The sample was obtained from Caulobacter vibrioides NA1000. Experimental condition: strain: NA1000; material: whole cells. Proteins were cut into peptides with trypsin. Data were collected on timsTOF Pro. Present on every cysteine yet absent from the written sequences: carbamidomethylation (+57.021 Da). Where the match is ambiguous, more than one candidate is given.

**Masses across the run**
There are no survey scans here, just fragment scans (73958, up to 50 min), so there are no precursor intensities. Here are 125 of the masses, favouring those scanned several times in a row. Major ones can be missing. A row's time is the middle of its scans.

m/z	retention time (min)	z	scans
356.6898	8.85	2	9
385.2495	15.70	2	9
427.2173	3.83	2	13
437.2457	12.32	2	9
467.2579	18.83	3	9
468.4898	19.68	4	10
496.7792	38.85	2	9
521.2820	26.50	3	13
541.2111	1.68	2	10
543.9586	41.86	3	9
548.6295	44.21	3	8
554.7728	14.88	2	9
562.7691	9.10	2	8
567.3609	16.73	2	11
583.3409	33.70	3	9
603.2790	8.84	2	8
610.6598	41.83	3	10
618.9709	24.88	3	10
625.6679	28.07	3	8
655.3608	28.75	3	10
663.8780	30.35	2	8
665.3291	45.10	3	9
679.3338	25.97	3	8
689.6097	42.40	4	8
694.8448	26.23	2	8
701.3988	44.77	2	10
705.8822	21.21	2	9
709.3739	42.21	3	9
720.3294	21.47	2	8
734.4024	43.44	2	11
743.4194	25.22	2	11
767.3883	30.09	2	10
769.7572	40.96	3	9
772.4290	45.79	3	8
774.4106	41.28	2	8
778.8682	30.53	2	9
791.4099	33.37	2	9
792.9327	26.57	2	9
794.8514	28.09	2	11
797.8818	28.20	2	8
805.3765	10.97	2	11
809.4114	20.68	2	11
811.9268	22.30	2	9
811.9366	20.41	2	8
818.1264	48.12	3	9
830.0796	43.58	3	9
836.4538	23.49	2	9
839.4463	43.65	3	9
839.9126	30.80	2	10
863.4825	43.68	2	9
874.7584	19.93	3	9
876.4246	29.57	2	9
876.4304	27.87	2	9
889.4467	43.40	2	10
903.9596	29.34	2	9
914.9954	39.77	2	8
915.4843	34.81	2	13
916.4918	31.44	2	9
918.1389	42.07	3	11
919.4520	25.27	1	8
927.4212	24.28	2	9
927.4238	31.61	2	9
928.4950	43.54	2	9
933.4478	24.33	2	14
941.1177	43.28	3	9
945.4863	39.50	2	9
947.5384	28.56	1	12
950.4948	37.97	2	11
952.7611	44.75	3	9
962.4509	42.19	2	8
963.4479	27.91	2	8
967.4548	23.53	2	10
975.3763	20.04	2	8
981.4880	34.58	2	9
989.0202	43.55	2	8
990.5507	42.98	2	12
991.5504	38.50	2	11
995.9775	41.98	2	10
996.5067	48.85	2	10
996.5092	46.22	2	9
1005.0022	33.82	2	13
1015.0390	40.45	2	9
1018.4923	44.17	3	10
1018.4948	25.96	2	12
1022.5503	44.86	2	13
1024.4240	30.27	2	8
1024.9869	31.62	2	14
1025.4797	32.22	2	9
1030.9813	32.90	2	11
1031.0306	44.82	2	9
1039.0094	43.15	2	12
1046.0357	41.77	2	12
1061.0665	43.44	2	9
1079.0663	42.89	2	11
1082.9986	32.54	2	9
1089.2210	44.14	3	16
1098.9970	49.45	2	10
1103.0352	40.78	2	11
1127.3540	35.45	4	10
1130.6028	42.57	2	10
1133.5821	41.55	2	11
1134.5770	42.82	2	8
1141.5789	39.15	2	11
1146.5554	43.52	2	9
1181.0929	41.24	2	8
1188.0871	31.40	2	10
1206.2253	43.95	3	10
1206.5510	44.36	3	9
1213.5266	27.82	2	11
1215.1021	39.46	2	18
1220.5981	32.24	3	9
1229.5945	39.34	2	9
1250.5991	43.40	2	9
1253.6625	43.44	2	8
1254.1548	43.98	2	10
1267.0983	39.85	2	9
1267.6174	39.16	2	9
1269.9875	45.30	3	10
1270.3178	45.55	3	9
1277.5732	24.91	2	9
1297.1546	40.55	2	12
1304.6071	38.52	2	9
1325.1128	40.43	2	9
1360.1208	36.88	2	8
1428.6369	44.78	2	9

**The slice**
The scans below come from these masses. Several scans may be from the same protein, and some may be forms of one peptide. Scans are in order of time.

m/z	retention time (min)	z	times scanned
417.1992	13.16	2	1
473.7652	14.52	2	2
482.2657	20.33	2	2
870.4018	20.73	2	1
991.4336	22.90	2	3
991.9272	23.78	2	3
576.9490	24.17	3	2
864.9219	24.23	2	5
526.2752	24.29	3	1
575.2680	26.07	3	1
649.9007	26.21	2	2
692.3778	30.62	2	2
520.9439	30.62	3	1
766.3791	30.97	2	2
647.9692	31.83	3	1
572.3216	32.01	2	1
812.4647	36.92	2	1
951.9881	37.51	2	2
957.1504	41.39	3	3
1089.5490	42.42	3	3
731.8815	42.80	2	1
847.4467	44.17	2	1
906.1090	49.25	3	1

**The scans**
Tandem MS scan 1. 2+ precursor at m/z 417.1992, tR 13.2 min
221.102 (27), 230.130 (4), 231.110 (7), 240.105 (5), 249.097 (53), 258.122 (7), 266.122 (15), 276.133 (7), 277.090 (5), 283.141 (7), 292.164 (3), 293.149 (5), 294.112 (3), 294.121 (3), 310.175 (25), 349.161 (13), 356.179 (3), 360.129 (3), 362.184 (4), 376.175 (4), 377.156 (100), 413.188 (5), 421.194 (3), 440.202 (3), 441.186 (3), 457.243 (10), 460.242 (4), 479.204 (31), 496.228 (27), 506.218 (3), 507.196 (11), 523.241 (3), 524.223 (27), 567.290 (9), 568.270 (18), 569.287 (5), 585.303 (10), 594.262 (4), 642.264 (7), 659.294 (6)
Candidates: unassigned

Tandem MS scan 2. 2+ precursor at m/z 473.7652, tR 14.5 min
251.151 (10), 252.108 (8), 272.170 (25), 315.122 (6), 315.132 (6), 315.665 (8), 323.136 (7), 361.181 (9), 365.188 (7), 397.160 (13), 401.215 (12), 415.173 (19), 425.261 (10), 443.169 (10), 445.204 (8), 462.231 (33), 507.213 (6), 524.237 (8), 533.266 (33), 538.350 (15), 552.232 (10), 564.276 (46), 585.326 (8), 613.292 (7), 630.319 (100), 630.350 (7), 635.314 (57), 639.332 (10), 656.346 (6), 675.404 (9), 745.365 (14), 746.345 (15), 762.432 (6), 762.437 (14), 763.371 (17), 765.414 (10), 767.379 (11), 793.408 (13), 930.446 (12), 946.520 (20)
Candidates:
  SPSHLLHR - 90%
Source protein: MarR family transcriptional regulator (CA606_15845, A0A290MXI3)
Matched peaks: y3 = 425.26; y4 = 538.35; y5 = 675.40; y6 = 762.44; precursor = 946.52

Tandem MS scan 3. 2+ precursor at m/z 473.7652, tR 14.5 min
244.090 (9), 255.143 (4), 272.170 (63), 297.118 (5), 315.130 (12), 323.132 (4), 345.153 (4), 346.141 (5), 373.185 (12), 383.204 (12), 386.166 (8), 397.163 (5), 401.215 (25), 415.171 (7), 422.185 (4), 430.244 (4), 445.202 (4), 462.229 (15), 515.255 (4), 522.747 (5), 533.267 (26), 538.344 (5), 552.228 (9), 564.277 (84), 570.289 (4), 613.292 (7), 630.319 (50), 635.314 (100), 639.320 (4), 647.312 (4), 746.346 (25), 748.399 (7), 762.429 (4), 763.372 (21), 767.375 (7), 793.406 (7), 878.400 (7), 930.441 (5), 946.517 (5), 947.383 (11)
Candidates:
  SPSHLLHR - 90%
Source protein: MarR family transcriptional regulator (CA606_15845, A0A290MXI3)
Matched peaks: y4 = 538.34; y6 = 762.43; y7++ = 430.24; precursor = 946.52

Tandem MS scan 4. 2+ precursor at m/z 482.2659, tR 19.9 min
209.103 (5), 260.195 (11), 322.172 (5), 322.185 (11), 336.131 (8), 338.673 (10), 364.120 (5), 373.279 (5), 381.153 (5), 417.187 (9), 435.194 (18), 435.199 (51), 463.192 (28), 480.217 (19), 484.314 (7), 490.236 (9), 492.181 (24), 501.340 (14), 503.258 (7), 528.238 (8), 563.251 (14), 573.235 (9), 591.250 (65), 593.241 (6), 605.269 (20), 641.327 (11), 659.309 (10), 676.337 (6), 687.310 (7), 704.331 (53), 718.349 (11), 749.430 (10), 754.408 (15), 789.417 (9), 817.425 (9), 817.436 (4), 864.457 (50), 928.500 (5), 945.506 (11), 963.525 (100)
Candidates: not identified

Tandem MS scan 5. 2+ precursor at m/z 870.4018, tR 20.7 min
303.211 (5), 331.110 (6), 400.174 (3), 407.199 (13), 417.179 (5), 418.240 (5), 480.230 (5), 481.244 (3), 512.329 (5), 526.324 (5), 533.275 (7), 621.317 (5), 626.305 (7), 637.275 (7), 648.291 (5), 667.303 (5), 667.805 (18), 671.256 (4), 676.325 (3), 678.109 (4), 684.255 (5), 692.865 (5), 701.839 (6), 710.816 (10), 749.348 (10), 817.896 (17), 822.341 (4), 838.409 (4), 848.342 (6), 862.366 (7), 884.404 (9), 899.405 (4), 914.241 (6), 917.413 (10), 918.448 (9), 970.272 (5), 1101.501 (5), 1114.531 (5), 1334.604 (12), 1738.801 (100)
Candidates:
  TAFSPATM(ox)PATDDDKR - 99%
Source protein: Uncharacterized protein (CCNA_01842, A0A0H3CAF8)
Matched peaks: y2 = 303.21; y3 = 418.24; y4 = 533.28; y5 = 648.29; y6 = 749.35; y8 = 917.41; y12++ = 667.30; y13++ = 710.82; b4 = 407.20; b7 = 676.33; y8-H2O = 899.41

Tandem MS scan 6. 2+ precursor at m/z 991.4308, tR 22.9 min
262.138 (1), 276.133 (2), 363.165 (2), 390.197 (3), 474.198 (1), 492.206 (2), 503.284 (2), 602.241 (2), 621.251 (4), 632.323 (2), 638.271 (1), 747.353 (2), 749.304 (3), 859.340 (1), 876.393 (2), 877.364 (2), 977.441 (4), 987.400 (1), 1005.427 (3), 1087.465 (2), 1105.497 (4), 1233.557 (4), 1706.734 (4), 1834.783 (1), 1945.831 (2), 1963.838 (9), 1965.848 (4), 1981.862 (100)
Candidates:
  FQSEEQQQTEDELQDK - 99%
Source protein: Beta-casein (CSN2, P02666, Bos taurus), a common contaminant
Matched peaks: y2 = 262.14; y3 = 390.20; y4 = 503.28; y5 = 632.32; y6 = 747.35; y7 = 876.39; y8 = 977.44; y9 = 1105.50; y10 = 1233.56; y14 = 1706.73; y15 = 1834.78; b2 = 276.13; b3 = 363.17; b4 = 492.21; b5 = 621.25; b6 = 749.30; b7 = 877.36; b8 = 1005.43; b4-H2O = 474.20; precursor = 1981.86

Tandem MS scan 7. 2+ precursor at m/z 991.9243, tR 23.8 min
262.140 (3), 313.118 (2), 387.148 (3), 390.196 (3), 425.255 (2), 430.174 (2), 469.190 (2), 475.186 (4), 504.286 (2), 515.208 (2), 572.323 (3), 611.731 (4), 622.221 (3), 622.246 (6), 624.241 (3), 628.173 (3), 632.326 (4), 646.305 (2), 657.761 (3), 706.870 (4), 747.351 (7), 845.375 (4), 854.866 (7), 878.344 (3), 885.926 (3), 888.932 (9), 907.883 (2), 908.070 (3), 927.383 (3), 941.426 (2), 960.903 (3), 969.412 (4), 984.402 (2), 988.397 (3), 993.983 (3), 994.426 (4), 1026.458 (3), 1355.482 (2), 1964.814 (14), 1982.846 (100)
Against scan 6, this peptide measures about 0.99 Da heavier. Recurring here: scan 6's y2, y3, y5 and y6. Moved by the same mass: scan 6's b5 to 622.25, b7 to 878.34.
Candidates:
  FQ(deam)SEEQQQTEDELQDK - 75%
Source protein: Beta-casein (CSN2, P02666, Bos taurus), a common contaminant, if the peptide is right
Matched peaks: y2 = 262.14; y3 = 390.20; y5 = 632.33; y6 = 747.35; b5 = 622.25; b7 = 878.34; b4-H2O = 475.19; b8-H2O = 988.40; precursor = 1982.85

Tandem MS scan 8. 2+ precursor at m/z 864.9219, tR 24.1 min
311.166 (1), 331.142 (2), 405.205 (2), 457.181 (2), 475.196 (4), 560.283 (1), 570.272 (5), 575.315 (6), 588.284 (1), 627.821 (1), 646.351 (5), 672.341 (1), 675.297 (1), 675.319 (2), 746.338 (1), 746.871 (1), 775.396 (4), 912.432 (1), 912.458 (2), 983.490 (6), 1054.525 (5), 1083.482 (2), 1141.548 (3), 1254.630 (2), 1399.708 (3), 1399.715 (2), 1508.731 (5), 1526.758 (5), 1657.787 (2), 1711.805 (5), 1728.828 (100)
Candidates:
  AMQGSISAAHEAGLTER - 99%
Source protein: Methyl-accepting chemotaxis protein (CCNA_02364, A0A0H3CBW6)
Matched peaks: y3 = 405.21; y5 = 575.32; y6 = 646.35; y7 = 775.40; y8 = 912.46; y9 = 983.49; y10 = 1054.53; y11 = 1141.55; y12 = 1254.63; y12++ = 627.82; y15 = 1526.76; y16 = 1657.79; b3 = 331.14; b5 = 475.20; b6 = 588.28; b7 = 675.32; b8 = 746.34; b11 = 1083.48; y15-H2O = 1508.73; b5-H2O = 457.18; b6-H2O = 570.27; a6 = 560.28; precursor = 1728.83

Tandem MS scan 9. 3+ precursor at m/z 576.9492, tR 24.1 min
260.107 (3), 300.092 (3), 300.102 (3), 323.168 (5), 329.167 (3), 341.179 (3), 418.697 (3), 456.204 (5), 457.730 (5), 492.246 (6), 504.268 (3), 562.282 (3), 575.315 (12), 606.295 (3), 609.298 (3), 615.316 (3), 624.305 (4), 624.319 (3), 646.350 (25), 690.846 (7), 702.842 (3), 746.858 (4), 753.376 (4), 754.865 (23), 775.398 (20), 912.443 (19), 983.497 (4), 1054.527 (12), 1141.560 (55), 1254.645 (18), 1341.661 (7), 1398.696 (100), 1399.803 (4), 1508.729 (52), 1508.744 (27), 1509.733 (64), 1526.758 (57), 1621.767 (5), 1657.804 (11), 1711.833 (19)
The same neutral mass as scan 8, at another charge and at about the same time. The peaks in common include scan 8's y7, y8, y9, y10, y11, y12, y15 and y16.
Candidates:
  AMQGSISAAHEAGLTER - 99%
Source protein: Methyl-accepting chemotaxis protein (CCNA_02364, A0A0H3CBW6)
Matched peaks: y5 = 575.32; y6 = 646.35; y7 = 775.40; y8 = 912.44; y9 = 983.50; y9++ = 492.25; y10 = 1054.53; y11 = 1141.56; y12 = 1254.65; y13 = 1341.66; y14 = 1398.70; y15 = 1526.76; y16 = 1657.80; y11-H2O++ = 562.28; y14-H2O++ = 690.85; y15-H2O = 1508.74; y15-NH3 = 1509.73; y15-H2O++ = 754.87; MQ internal = 260.11

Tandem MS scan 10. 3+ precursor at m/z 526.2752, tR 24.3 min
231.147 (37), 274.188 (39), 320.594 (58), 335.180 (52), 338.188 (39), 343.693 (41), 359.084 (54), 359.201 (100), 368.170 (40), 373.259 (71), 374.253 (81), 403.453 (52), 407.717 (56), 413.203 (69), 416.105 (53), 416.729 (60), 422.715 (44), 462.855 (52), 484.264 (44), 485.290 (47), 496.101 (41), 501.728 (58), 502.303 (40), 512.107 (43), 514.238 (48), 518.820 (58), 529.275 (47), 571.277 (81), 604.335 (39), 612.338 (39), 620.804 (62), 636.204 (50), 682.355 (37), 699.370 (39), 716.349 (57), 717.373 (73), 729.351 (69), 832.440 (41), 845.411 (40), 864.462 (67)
Candidates:
  KAFHQTFNTEVVR - 90%
Source protein: Alpha/beta hydrolase family protein (CCNA_03134, A0A0H3CAU8)
Matched peaks: y2 = 274.19; y3 = 373.26; y4 = 502.30; y6++ = 359.20; y7 = 864.46; b4 = 484.26; b5 = 612.34; y12-NH3++ = 716.35; b9-H2O++ = 529.28

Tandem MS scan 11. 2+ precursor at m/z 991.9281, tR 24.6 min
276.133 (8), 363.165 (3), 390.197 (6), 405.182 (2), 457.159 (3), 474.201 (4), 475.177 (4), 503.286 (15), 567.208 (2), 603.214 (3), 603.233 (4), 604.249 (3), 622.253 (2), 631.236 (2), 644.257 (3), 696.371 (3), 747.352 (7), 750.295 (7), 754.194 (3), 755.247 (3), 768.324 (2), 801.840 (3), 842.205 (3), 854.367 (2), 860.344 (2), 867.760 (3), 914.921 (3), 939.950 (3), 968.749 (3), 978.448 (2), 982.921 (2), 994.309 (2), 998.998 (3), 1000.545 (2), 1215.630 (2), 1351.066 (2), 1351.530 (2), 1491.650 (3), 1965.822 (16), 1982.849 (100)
Relative to scan 6, this peptide measures about 0.99 Da heavier. The peaks in common include that scan's b2, b3, y3, y4 and y6. Shifted by that mass: that scan's b6 to 750.30.
Candidates:
  FQSEEQ(deam)QQTEDELQDK - 90%
Source protein: Beta-casein (CSN2, P02666, Bos taurus), a common contaminant
Matched peaks: y3 = 390.20; y4 = 503.29; y6 = 747.35; y12 = 1491.65; y14++ = 854.37; b2 = 276.13; b3 = 363.17; b6 = 750.30; b11 = 1351.53; y13-H2O++ = 801.84; b4-H2O = 474.20; b4-NH3 = 475.18; b5-H2O = 603.23; b7-H2O = 860.34; precursor-H2O++ = 982.92; precursor = 1982.85

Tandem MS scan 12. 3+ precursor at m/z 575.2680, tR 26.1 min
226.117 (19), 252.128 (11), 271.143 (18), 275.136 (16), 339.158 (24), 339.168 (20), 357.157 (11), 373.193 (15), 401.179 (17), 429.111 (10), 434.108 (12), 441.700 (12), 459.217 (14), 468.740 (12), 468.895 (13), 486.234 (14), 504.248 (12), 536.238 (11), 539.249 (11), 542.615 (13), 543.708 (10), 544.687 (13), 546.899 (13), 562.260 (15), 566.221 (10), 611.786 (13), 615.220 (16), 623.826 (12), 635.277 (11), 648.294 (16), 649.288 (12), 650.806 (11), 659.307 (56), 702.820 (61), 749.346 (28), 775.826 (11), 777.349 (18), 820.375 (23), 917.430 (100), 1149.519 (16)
Compared with scan 5, the neutral mass is about 16.01 Da lighter. Shared peaks include scan 5's y5, y6 and y8. Moved by the same mass, divided by the ion's charge: that scan's y12++ to 659.31, y13++ to 702.82.
Candidates:
  TAFSPATMPATDDDKR - 99%
Source protein: Uncharacterized protein (CCNA_01842, A0A0H3CAF8)
Matched peaks: y5 = 648.29; y6 = 749.35; y7 = 820.38; y8 = 917.43; y8++ = 459.22; y10 = 1149.52; y12++ = 659.31; y13++ = 702.82; b5 = 504.25; b5-H2O = 486.23; PATDDD internal = 615.22

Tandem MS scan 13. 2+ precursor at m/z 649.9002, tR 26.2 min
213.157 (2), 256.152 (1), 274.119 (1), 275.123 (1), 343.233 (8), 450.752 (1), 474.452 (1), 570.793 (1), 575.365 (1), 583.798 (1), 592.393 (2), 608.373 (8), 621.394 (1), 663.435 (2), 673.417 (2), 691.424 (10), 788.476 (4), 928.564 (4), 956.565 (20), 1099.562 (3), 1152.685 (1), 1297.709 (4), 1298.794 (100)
Candidates:
  RPPVAVAPPAPVK - 90%
Source protein: Conserved hypothetical membrane protein (CCNA_00707, A0A0H3C6E7)
Matched peaks: y3 = 343.23; y6 = 608.37; b7 = 691.42; b8 = 788.48; b10 = 956.57; b12 = 1152.69; b7-H2O = 673.42; a10 = 928.56; precursor = 1298.79

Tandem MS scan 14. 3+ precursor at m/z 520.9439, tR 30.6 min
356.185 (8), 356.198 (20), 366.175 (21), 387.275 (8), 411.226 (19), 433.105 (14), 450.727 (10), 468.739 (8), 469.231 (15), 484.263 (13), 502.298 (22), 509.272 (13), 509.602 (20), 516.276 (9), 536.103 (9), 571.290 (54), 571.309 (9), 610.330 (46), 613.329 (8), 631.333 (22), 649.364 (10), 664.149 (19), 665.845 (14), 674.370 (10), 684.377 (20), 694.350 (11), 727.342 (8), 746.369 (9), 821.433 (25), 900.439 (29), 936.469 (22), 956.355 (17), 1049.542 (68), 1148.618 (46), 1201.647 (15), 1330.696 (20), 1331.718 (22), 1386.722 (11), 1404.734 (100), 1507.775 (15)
Candidates:
  GVGQAVLDHLSTHAR - 99%
Source protein: IAA acetyltransferase (CCNA_02074, A0A0H3C9G2)
Matched peaks: y4 = 484.26; y5 = 571.29; y6 = 684.38; y7 = 821.43; y7++ = 411.23; y8 = 936.47; y8++ = 468.74; y9 = 1049.54; y10 = 1148.62; y11++ = 610.33; y12++ = 674.37; y13 = 1404.73; b14 = 1386.72; y9-H2O++ = 516.28; y11-H2O = 1201.65; y12-NH3 = 1330.70; y12-NH3++ = 665.85; y13-NH3++ = 694.35; LDH internal = 366.18

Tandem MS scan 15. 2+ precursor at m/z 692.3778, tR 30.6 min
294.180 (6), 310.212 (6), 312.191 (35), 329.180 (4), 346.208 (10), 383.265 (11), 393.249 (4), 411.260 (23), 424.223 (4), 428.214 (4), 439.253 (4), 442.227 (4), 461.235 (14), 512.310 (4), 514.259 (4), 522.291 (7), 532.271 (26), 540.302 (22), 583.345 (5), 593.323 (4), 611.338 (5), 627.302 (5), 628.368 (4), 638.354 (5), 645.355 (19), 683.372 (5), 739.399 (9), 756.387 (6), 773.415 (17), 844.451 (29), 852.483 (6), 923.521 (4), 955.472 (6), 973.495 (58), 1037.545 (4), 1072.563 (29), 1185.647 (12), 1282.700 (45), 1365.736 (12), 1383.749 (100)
Candidates:
  TPLVEAQIADQAK - 99%
Source protein: D-xylose 1-dehydrogenase (CCNA_03495, A0A0H3CDF4)
Matched peaks: y3 = 346.21; y4 = 461.24; y5 = 532.27; y6 = 645.36; y7 = 773.42; y8 = 844.45; y9 = 973.50; y10 = 1072.56; y11 = 1185.65; y11++ = 593.32; y12 = 1282.70; b3 = 312.19; b4 = 411.26; b5 = 540.30; b6 = 611.34; b7 = 739.40; b8 = 852.48; b9 = 923.52; y3-NH3 = 329.18; y5-H2O = 514.26; y7-NH3 = 756.39; b3-H2O = 294.18; b4-H2O = 393.25; b5-H2O = 522.29; a4 = 383.27; a5 = 512.31; a6 = 583.35; precursor-H2O++ = 683.37; precursor = 1383.75; PLV internal = 310.21; VEAQ internal = 428.21; PLVE internal = 439.25; EAQI internal = 442.23; PLVEAQ internal = 638.35

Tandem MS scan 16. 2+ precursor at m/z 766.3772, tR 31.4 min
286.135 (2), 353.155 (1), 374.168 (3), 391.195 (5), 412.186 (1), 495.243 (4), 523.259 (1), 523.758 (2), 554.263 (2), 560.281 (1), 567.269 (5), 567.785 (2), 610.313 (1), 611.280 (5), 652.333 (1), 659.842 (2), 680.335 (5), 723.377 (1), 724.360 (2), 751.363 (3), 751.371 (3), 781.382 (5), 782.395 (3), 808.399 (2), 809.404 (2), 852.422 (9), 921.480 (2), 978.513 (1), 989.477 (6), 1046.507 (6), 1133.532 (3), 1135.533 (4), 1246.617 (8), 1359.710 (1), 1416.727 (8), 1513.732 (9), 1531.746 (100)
Candidates:
  DGLLSGHAGLGYSER - 99%
Source protein: Transcriptional regulator IolR (iolR, A0A0H3C954)
Matched peaks: y3 = 391.20; y4 = 554.26; y5 = 611.28; y6 = 724.36; y7 = 781.38; y8 = 852.42; y9 = 989.48; y9++ = 495.24; y10 = 1046.51; y10++ = 523.76; y11 = 1133.53; y11++ = 567.27; y12 = 1246.62; y13 = 1359.71; y14 = 1416.73; b3 = 286.14; b7 = 680.34; b8 = 751.37; b9 = 808.40; b10 = 921.48; b11 = 978.51; y3-NH3 = 374.17; a8 = 723.38; precursor = 1531.75; SGHA internal = 353.16

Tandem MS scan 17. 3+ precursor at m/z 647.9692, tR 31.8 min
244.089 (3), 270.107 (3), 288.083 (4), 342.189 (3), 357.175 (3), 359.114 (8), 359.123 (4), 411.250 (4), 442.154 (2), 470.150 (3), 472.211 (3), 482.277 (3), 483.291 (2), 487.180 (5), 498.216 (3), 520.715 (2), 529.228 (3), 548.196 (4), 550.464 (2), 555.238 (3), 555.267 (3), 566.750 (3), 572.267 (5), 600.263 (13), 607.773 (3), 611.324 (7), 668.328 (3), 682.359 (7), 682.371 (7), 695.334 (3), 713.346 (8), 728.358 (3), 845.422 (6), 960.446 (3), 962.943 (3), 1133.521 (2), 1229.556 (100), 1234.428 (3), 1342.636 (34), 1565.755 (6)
Candidates:
  AGDDQILPGDDYAEAVHR - 99%
Source protein: Alpha/beta hydrolase family protein (CCNA_03134, A0A0H3CAU8)
Matched peaks: y3 = 411.25; y4 = 482.28; y5 = 611.32; y6 = 682.36; y7 = 845.42; y8 = 960.45; y10++ = 566.75; y11 = 1229.56; y12 = 1342.64; y13++ = 728.36; b3 = 244.09; b4 = 359.12; b5 = 487.18; b6 = 600.26; b7 = 713.35; y8-NH3++ = 472.21; y9-H2O++ = 529.23; y14-H2O = 1565.76; b5-NH3 = 470.15; b7-H2O = 695.33; a6 = 572.27; PGD internal = 270.11; GDD internal = 288.08; DQI internal = 357.18; PGDDY internal = 548.20

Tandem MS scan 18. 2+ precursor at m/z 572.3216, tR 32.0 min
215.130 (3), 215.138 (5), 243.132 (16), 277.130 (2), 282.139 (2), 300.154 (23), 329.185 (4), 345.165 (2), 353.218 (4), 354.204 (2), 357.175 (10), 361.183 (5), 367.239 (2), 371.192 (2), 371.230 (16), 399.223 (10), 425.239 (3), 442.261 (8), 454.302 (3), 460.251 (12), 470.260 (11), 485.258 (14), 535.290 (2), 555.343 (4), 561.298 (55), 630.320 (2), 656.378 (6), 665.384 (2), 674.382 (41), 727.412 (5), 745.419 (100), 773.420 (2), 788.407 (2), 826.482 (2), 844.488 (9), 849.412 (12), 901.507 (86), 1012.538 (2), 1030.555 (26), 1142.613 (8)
Candidates:
  IEGVALTVEGR - 99%
Source protein: Aminomethyltransferase family protein (CCNA_00389, A0A0H3C3H4)
Matched peaks: y3 = 361.18; y4 = 460.25; y5 = 561.30; y6 = 674.38; y7 = 745.42; y8 = 844.49; y9 = 901.51; y10 = 1030.56; b2 = 243.13; b3 = 300.15; b4 = 399.22; b5 = 470.26; y6-H2O = 656.38; y6-NH3++ = 329.19; y7-H2O = 727.41; y8-H2O = 826.48; y10-H2O = 1012.54; a2 = 215.14; a4 = 371.23; EGVA internal = 357.18

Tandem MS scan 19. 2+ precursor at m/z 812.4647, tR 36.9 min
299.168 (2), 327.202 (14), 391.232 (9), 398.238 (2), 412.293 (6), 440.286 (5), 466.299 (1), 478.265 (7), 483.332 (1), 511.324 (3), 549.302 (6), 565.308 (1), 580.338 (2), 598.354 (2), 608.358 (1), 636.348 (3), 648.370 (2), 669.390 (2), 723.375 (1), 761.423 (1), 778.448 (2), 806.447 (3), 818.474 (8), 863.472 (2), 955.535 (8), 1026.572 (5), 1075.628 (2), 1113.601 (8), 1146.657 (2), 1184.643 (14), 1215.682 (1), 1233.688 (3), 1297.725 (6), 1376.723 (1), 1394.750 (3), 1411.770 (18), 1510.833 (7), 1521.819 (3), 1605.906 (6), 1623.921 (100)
Candidates:
  IVNIASAHGLVASPFK - 99%
Source protein: D-xylose 1-dehydrogenase (CCNA_03495, A0A0H3CDF4)
Matched peaks: y3 = 391.23; y4 = 478.27; y5 = 549.30; y6 = 648.37; y8 = 818.47; y9 = 955.54; y10 = 1026.57; y11 = 1113.60; y12 = 1184.64; y13 = 1297.73; y14 = 1411.77; y15 = 1510.83; b3 = 327.20; b4 = 440.29; b5 = 511.32; b6 = 598.35; b7 = 669.39; b8 = 806.45; b9 = 863.47; b11 = 1075.63; b12 = 1146.66; b13 = 1233.69; y14-NH3 = 1394.75; b6-H2O = 580.34; b13-H2O = 1215.68; a4 = 412.29; precursor = 1623.92; NIA internal = 299.17; VNIA internal = 398.24

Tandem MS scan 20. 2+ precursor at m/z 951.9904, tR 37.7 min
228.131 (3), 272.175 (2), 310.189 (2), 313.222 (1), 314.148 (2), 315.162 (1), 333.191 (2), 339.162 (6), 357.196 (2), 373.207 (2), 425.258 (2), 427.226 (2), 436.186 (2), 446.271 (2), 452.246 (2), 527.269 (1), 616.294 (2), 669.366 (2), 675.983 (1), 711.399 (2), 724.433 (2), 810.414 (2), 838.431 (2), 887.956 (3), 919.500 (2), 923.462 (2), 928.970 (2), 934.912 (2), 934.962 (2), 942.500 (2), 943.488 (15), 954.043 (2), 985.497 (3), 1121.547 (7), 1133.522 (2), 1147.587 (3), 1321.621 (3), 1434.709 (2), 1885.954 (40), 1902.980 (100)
Candidates:
  QVGALLEAHGFYGNLTGR - 99%
Source protein: ABC transporter ATP-binding cassette domain protein (CCNA_03389, A0A0H3CCZ3)
Matched peaks: y3 = 333.19; y4 = 446.27; y10 = 1121.55; y12 = 1321.62; y13 = 1434.71; y16++ = 838.43; y17++ = 887.96; b2 = 228.13; b7 = 711.40; b9 = 919.50; b4-NH3 = 339.16; b5-NH3 = 452.25; precursor-NH3++ = 943.49; precursor = 1902.98

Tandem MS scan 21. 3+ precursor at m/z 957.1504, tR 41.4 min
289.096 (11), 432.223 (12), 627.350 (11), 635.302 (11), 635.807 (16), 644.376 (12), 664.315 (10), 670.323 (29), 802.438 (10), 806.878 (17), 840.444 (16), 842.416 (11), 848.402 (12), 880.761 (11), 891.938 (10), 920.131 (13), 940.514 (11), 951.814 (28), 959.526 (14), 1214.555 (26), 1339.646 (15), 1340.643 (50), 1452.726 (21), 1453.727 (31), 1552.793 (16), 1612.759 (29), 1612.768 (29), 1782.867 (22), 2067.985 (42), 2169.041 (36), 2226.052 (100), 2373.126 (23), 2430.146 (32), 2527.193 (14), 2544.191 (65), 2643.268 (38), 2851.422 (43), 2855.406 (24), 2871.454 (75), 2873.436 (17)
Candidates:
  ILVNGFGTGVEVAPAMVHGGPFPSTSDGR - 90%
Source protein: 2,5-dioxovalerate dehydrogenase (CCNA_02881, A0A0H3CBS0)
Matched peaks: y12 = 1214.56; y16 = 1612.76; y16++ = 806.88; y18 = 1782.87; y18++ = 891.94; y21 = 2067.99; y22 = 2169.04; y23 = 2226.05; y24 = 2373.13; y25 = 2430.15; y26 = 2544.19; y27 = 2643.27; b6 = 644.38; b8 = 802.44; y8-H2O = 848.40; y26-NH3 = 2527.19; b6-NH3 = 627.35; b10-H2O = 940.51; b28-NH3++ = 1339.65

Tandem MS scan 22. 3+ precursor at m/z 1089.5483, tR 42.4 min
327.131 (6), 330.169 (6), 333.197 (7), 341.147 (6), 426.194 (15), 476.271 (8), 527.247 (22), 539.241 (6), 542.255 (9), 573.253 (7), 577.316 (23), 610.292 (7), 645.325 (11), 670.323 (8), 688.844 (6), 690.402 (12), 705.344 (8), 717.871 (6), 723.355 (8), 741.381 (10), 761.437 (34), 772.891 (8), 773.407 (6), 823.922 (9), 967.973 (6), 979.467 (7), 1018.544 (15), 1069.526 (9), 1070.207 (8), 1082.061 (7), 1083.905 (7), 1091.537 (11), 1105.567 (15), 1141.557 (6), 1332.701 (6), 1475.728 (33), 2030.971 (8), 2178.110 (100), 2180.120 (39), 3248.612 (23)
Candidates: unidentified

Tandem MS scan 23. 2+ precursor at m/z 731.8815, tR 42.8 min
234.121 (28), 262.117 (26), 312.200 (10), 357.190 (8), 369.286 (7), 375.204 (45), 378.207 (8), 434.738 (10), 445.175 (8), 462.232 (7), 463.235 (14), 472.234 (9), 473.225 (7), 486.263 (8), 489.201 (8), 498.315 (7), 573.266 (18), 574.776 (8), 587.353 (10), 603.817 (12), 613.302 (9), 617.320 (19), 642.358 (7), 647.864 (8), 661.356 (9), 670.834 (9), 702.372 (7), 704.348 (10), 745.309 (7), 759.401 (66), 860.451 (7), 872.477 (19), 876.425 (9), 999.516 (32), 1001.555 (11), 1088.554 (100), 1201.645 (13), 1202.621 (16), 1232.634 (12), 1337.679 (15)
Candidates:
  NFISELGDRDLLA - 99%
Source protein: McrA-family restriction endonuclease (CCNA_01944, A0A0H3C953)
Matched peaks: y5 = 587.35; y6 = 702.37; y7 = 759.40; y8 = 872.48; y10 = 1088.55; y11 = 1201.65; b2 = 262.12; b3 = 375.20; b4 = 462.23; b6 = 704.35; b8 = 876.43; b3-H2O = 357.19; b5-H2O = 573.27; a2 = 234.12

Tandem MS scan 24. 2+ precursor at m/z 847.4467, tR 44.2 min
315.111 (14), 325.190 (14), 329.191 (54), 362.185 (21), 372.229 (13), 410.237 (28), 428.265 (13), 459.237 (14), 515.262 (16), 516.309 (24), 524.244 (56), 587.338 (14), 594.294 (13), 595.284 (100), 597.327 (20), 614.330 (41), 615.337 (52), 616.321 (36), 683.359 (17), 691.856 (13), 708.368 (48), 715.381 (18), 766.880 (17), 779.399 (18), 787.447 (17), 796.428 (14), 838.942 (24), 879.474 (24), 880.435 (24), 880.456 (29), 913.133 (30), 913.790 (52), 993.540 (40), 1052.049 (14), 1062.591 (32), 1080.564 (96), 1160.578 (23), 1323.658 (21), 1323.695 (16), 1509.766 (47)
Candidates:
  AIVSGWSITALAYDAR - 99%
Source protein: TonB-dependent receptor (CCNA_01203, A0A0H3C6R8)
Matched peaks: y4 = 524.24; y5 = 595.28; y6 = 708.37; y7 = 779.40; y8 = 880.46; y9 = 993.54; y10 = 1080.56; y12 = 1323.66; y14 = 1509.77; b6 = 614.33; b5-H2O = 410.24; b7-H2O = 683.36; b8-H2O = 796.43; precursor-NH3++ = 838.94

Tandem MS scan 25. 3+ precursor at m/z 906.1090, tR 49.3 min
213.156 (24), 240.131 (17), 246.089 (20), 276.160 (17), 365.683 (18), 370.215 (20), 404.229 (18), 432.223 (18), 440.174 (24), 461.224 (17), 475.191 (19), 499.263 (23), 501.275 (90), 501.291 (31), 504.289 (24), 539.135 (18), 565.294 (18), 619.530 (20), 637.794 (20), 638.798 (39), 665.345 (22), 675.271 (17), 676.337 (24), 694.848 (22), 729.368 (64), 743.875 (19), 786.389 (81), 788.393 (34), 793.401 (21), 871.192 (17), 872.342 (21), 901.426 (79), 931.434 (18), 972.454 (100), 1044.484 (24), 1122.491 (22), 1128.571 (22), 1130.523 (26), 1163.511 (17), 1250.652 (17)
Candidates: unidentified

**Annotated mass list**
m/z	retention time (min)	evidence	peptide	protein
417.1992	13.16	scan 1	no label	-
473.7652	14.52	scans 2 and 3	SPSHLLHR	MarR family transcriptional regulator (A0A290MXI3)
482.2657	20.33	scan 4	no label	-
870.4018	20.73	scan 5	TAFSPATM(ox)PATDDDKR	Uncharacterized protein (A0A0H3CAF8)
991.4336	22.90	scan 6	FQSEEQQQTEDELQDK	CSN2 of Bos taurus, a contaminant
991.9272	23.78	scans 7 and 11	FQSEEQ(deam)QQTEDELQDK	CSN2 of Bos taurus, a contaminant
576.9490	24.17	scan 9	AMQGSISAAHEAGLTER	Methyl-accepting chemotaxis protein (A0A0H3CBW6)
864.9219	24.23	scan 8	AMQGSISAAHEAGLTER	Methyl-accepting chemotaxis protein (A0A0H3CBW6)
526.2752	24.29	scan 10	KAFHQTFNTEVVR	Alpha/beta hydrolase family protein (A0A0H3CAU8)
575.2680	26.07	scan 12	TAFSPATMPATDDDKR	Uncharacterized protein (A0A0H3CAF8)
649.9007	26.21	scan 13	RPPVAVAPPAPVK	Conserved hypothetical membrane protein (A0A0H3C6E7)
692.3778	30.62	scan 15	TPLVEAQIADQAK	D-xylose 1-dehydrogenase (A0A0H3CDF4)
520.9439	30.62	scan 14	GVGQAVLDHLSTHAR	IAA acetyltransferase (A0A0H3C9G2)
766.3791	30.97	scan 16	DGLLSGHAGLGYSER	iolR
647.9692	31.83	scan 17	AGDDQILPGDDYAEAVHR	Alpha/beta hydrolase family protein (A0A0H3CAU8)
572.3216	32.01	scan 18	IEGVALTVEGR	Aminomethyltransferase family protein (A0A0H3C3H4)
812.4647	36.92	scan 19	IVNIASAHGLVASPFK	D-xylose 1-dehydrogenase (A0A0H3CDF4)
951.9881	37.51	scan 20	QVGALLEAHGFYGNLTGR	ABC transporter ATP-binding cassette domain protein (A0A0H3CCZ3)
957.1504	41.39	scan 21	ILVNGFGTGVEVAPAMVHGGPFPSTSDGR	2,5-dioxovalerate dehydrogenase (A0A0H3CBS0)
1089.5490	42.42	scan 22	no label	-
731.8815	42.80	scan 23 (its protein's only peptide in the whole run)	NFISELGDRDLLA	McrA-family restriction endonuclease (A0A0H3C953) (rests on one peptide)
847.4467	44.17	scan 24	AIVSGWSITALAYDAR	TonB-dependent receptor (A0A0H3C6R8)
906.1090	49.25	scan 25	no label	-

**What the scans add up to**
- Scans 10 and 17: 2 peptides of Alpha/beta hydrolase family protein (CCNA_03134, A0A0H3CAU8). These scans cover residues 246-263 and 307-319 of its 335 residues.
- Scans 15 and 19: 2 peptides of D-xylose 1-dehydrogenase (CCNA_03495, A0A0H3CDF4). These scans cover residues 142-157 and 195-207 of its 265 residues.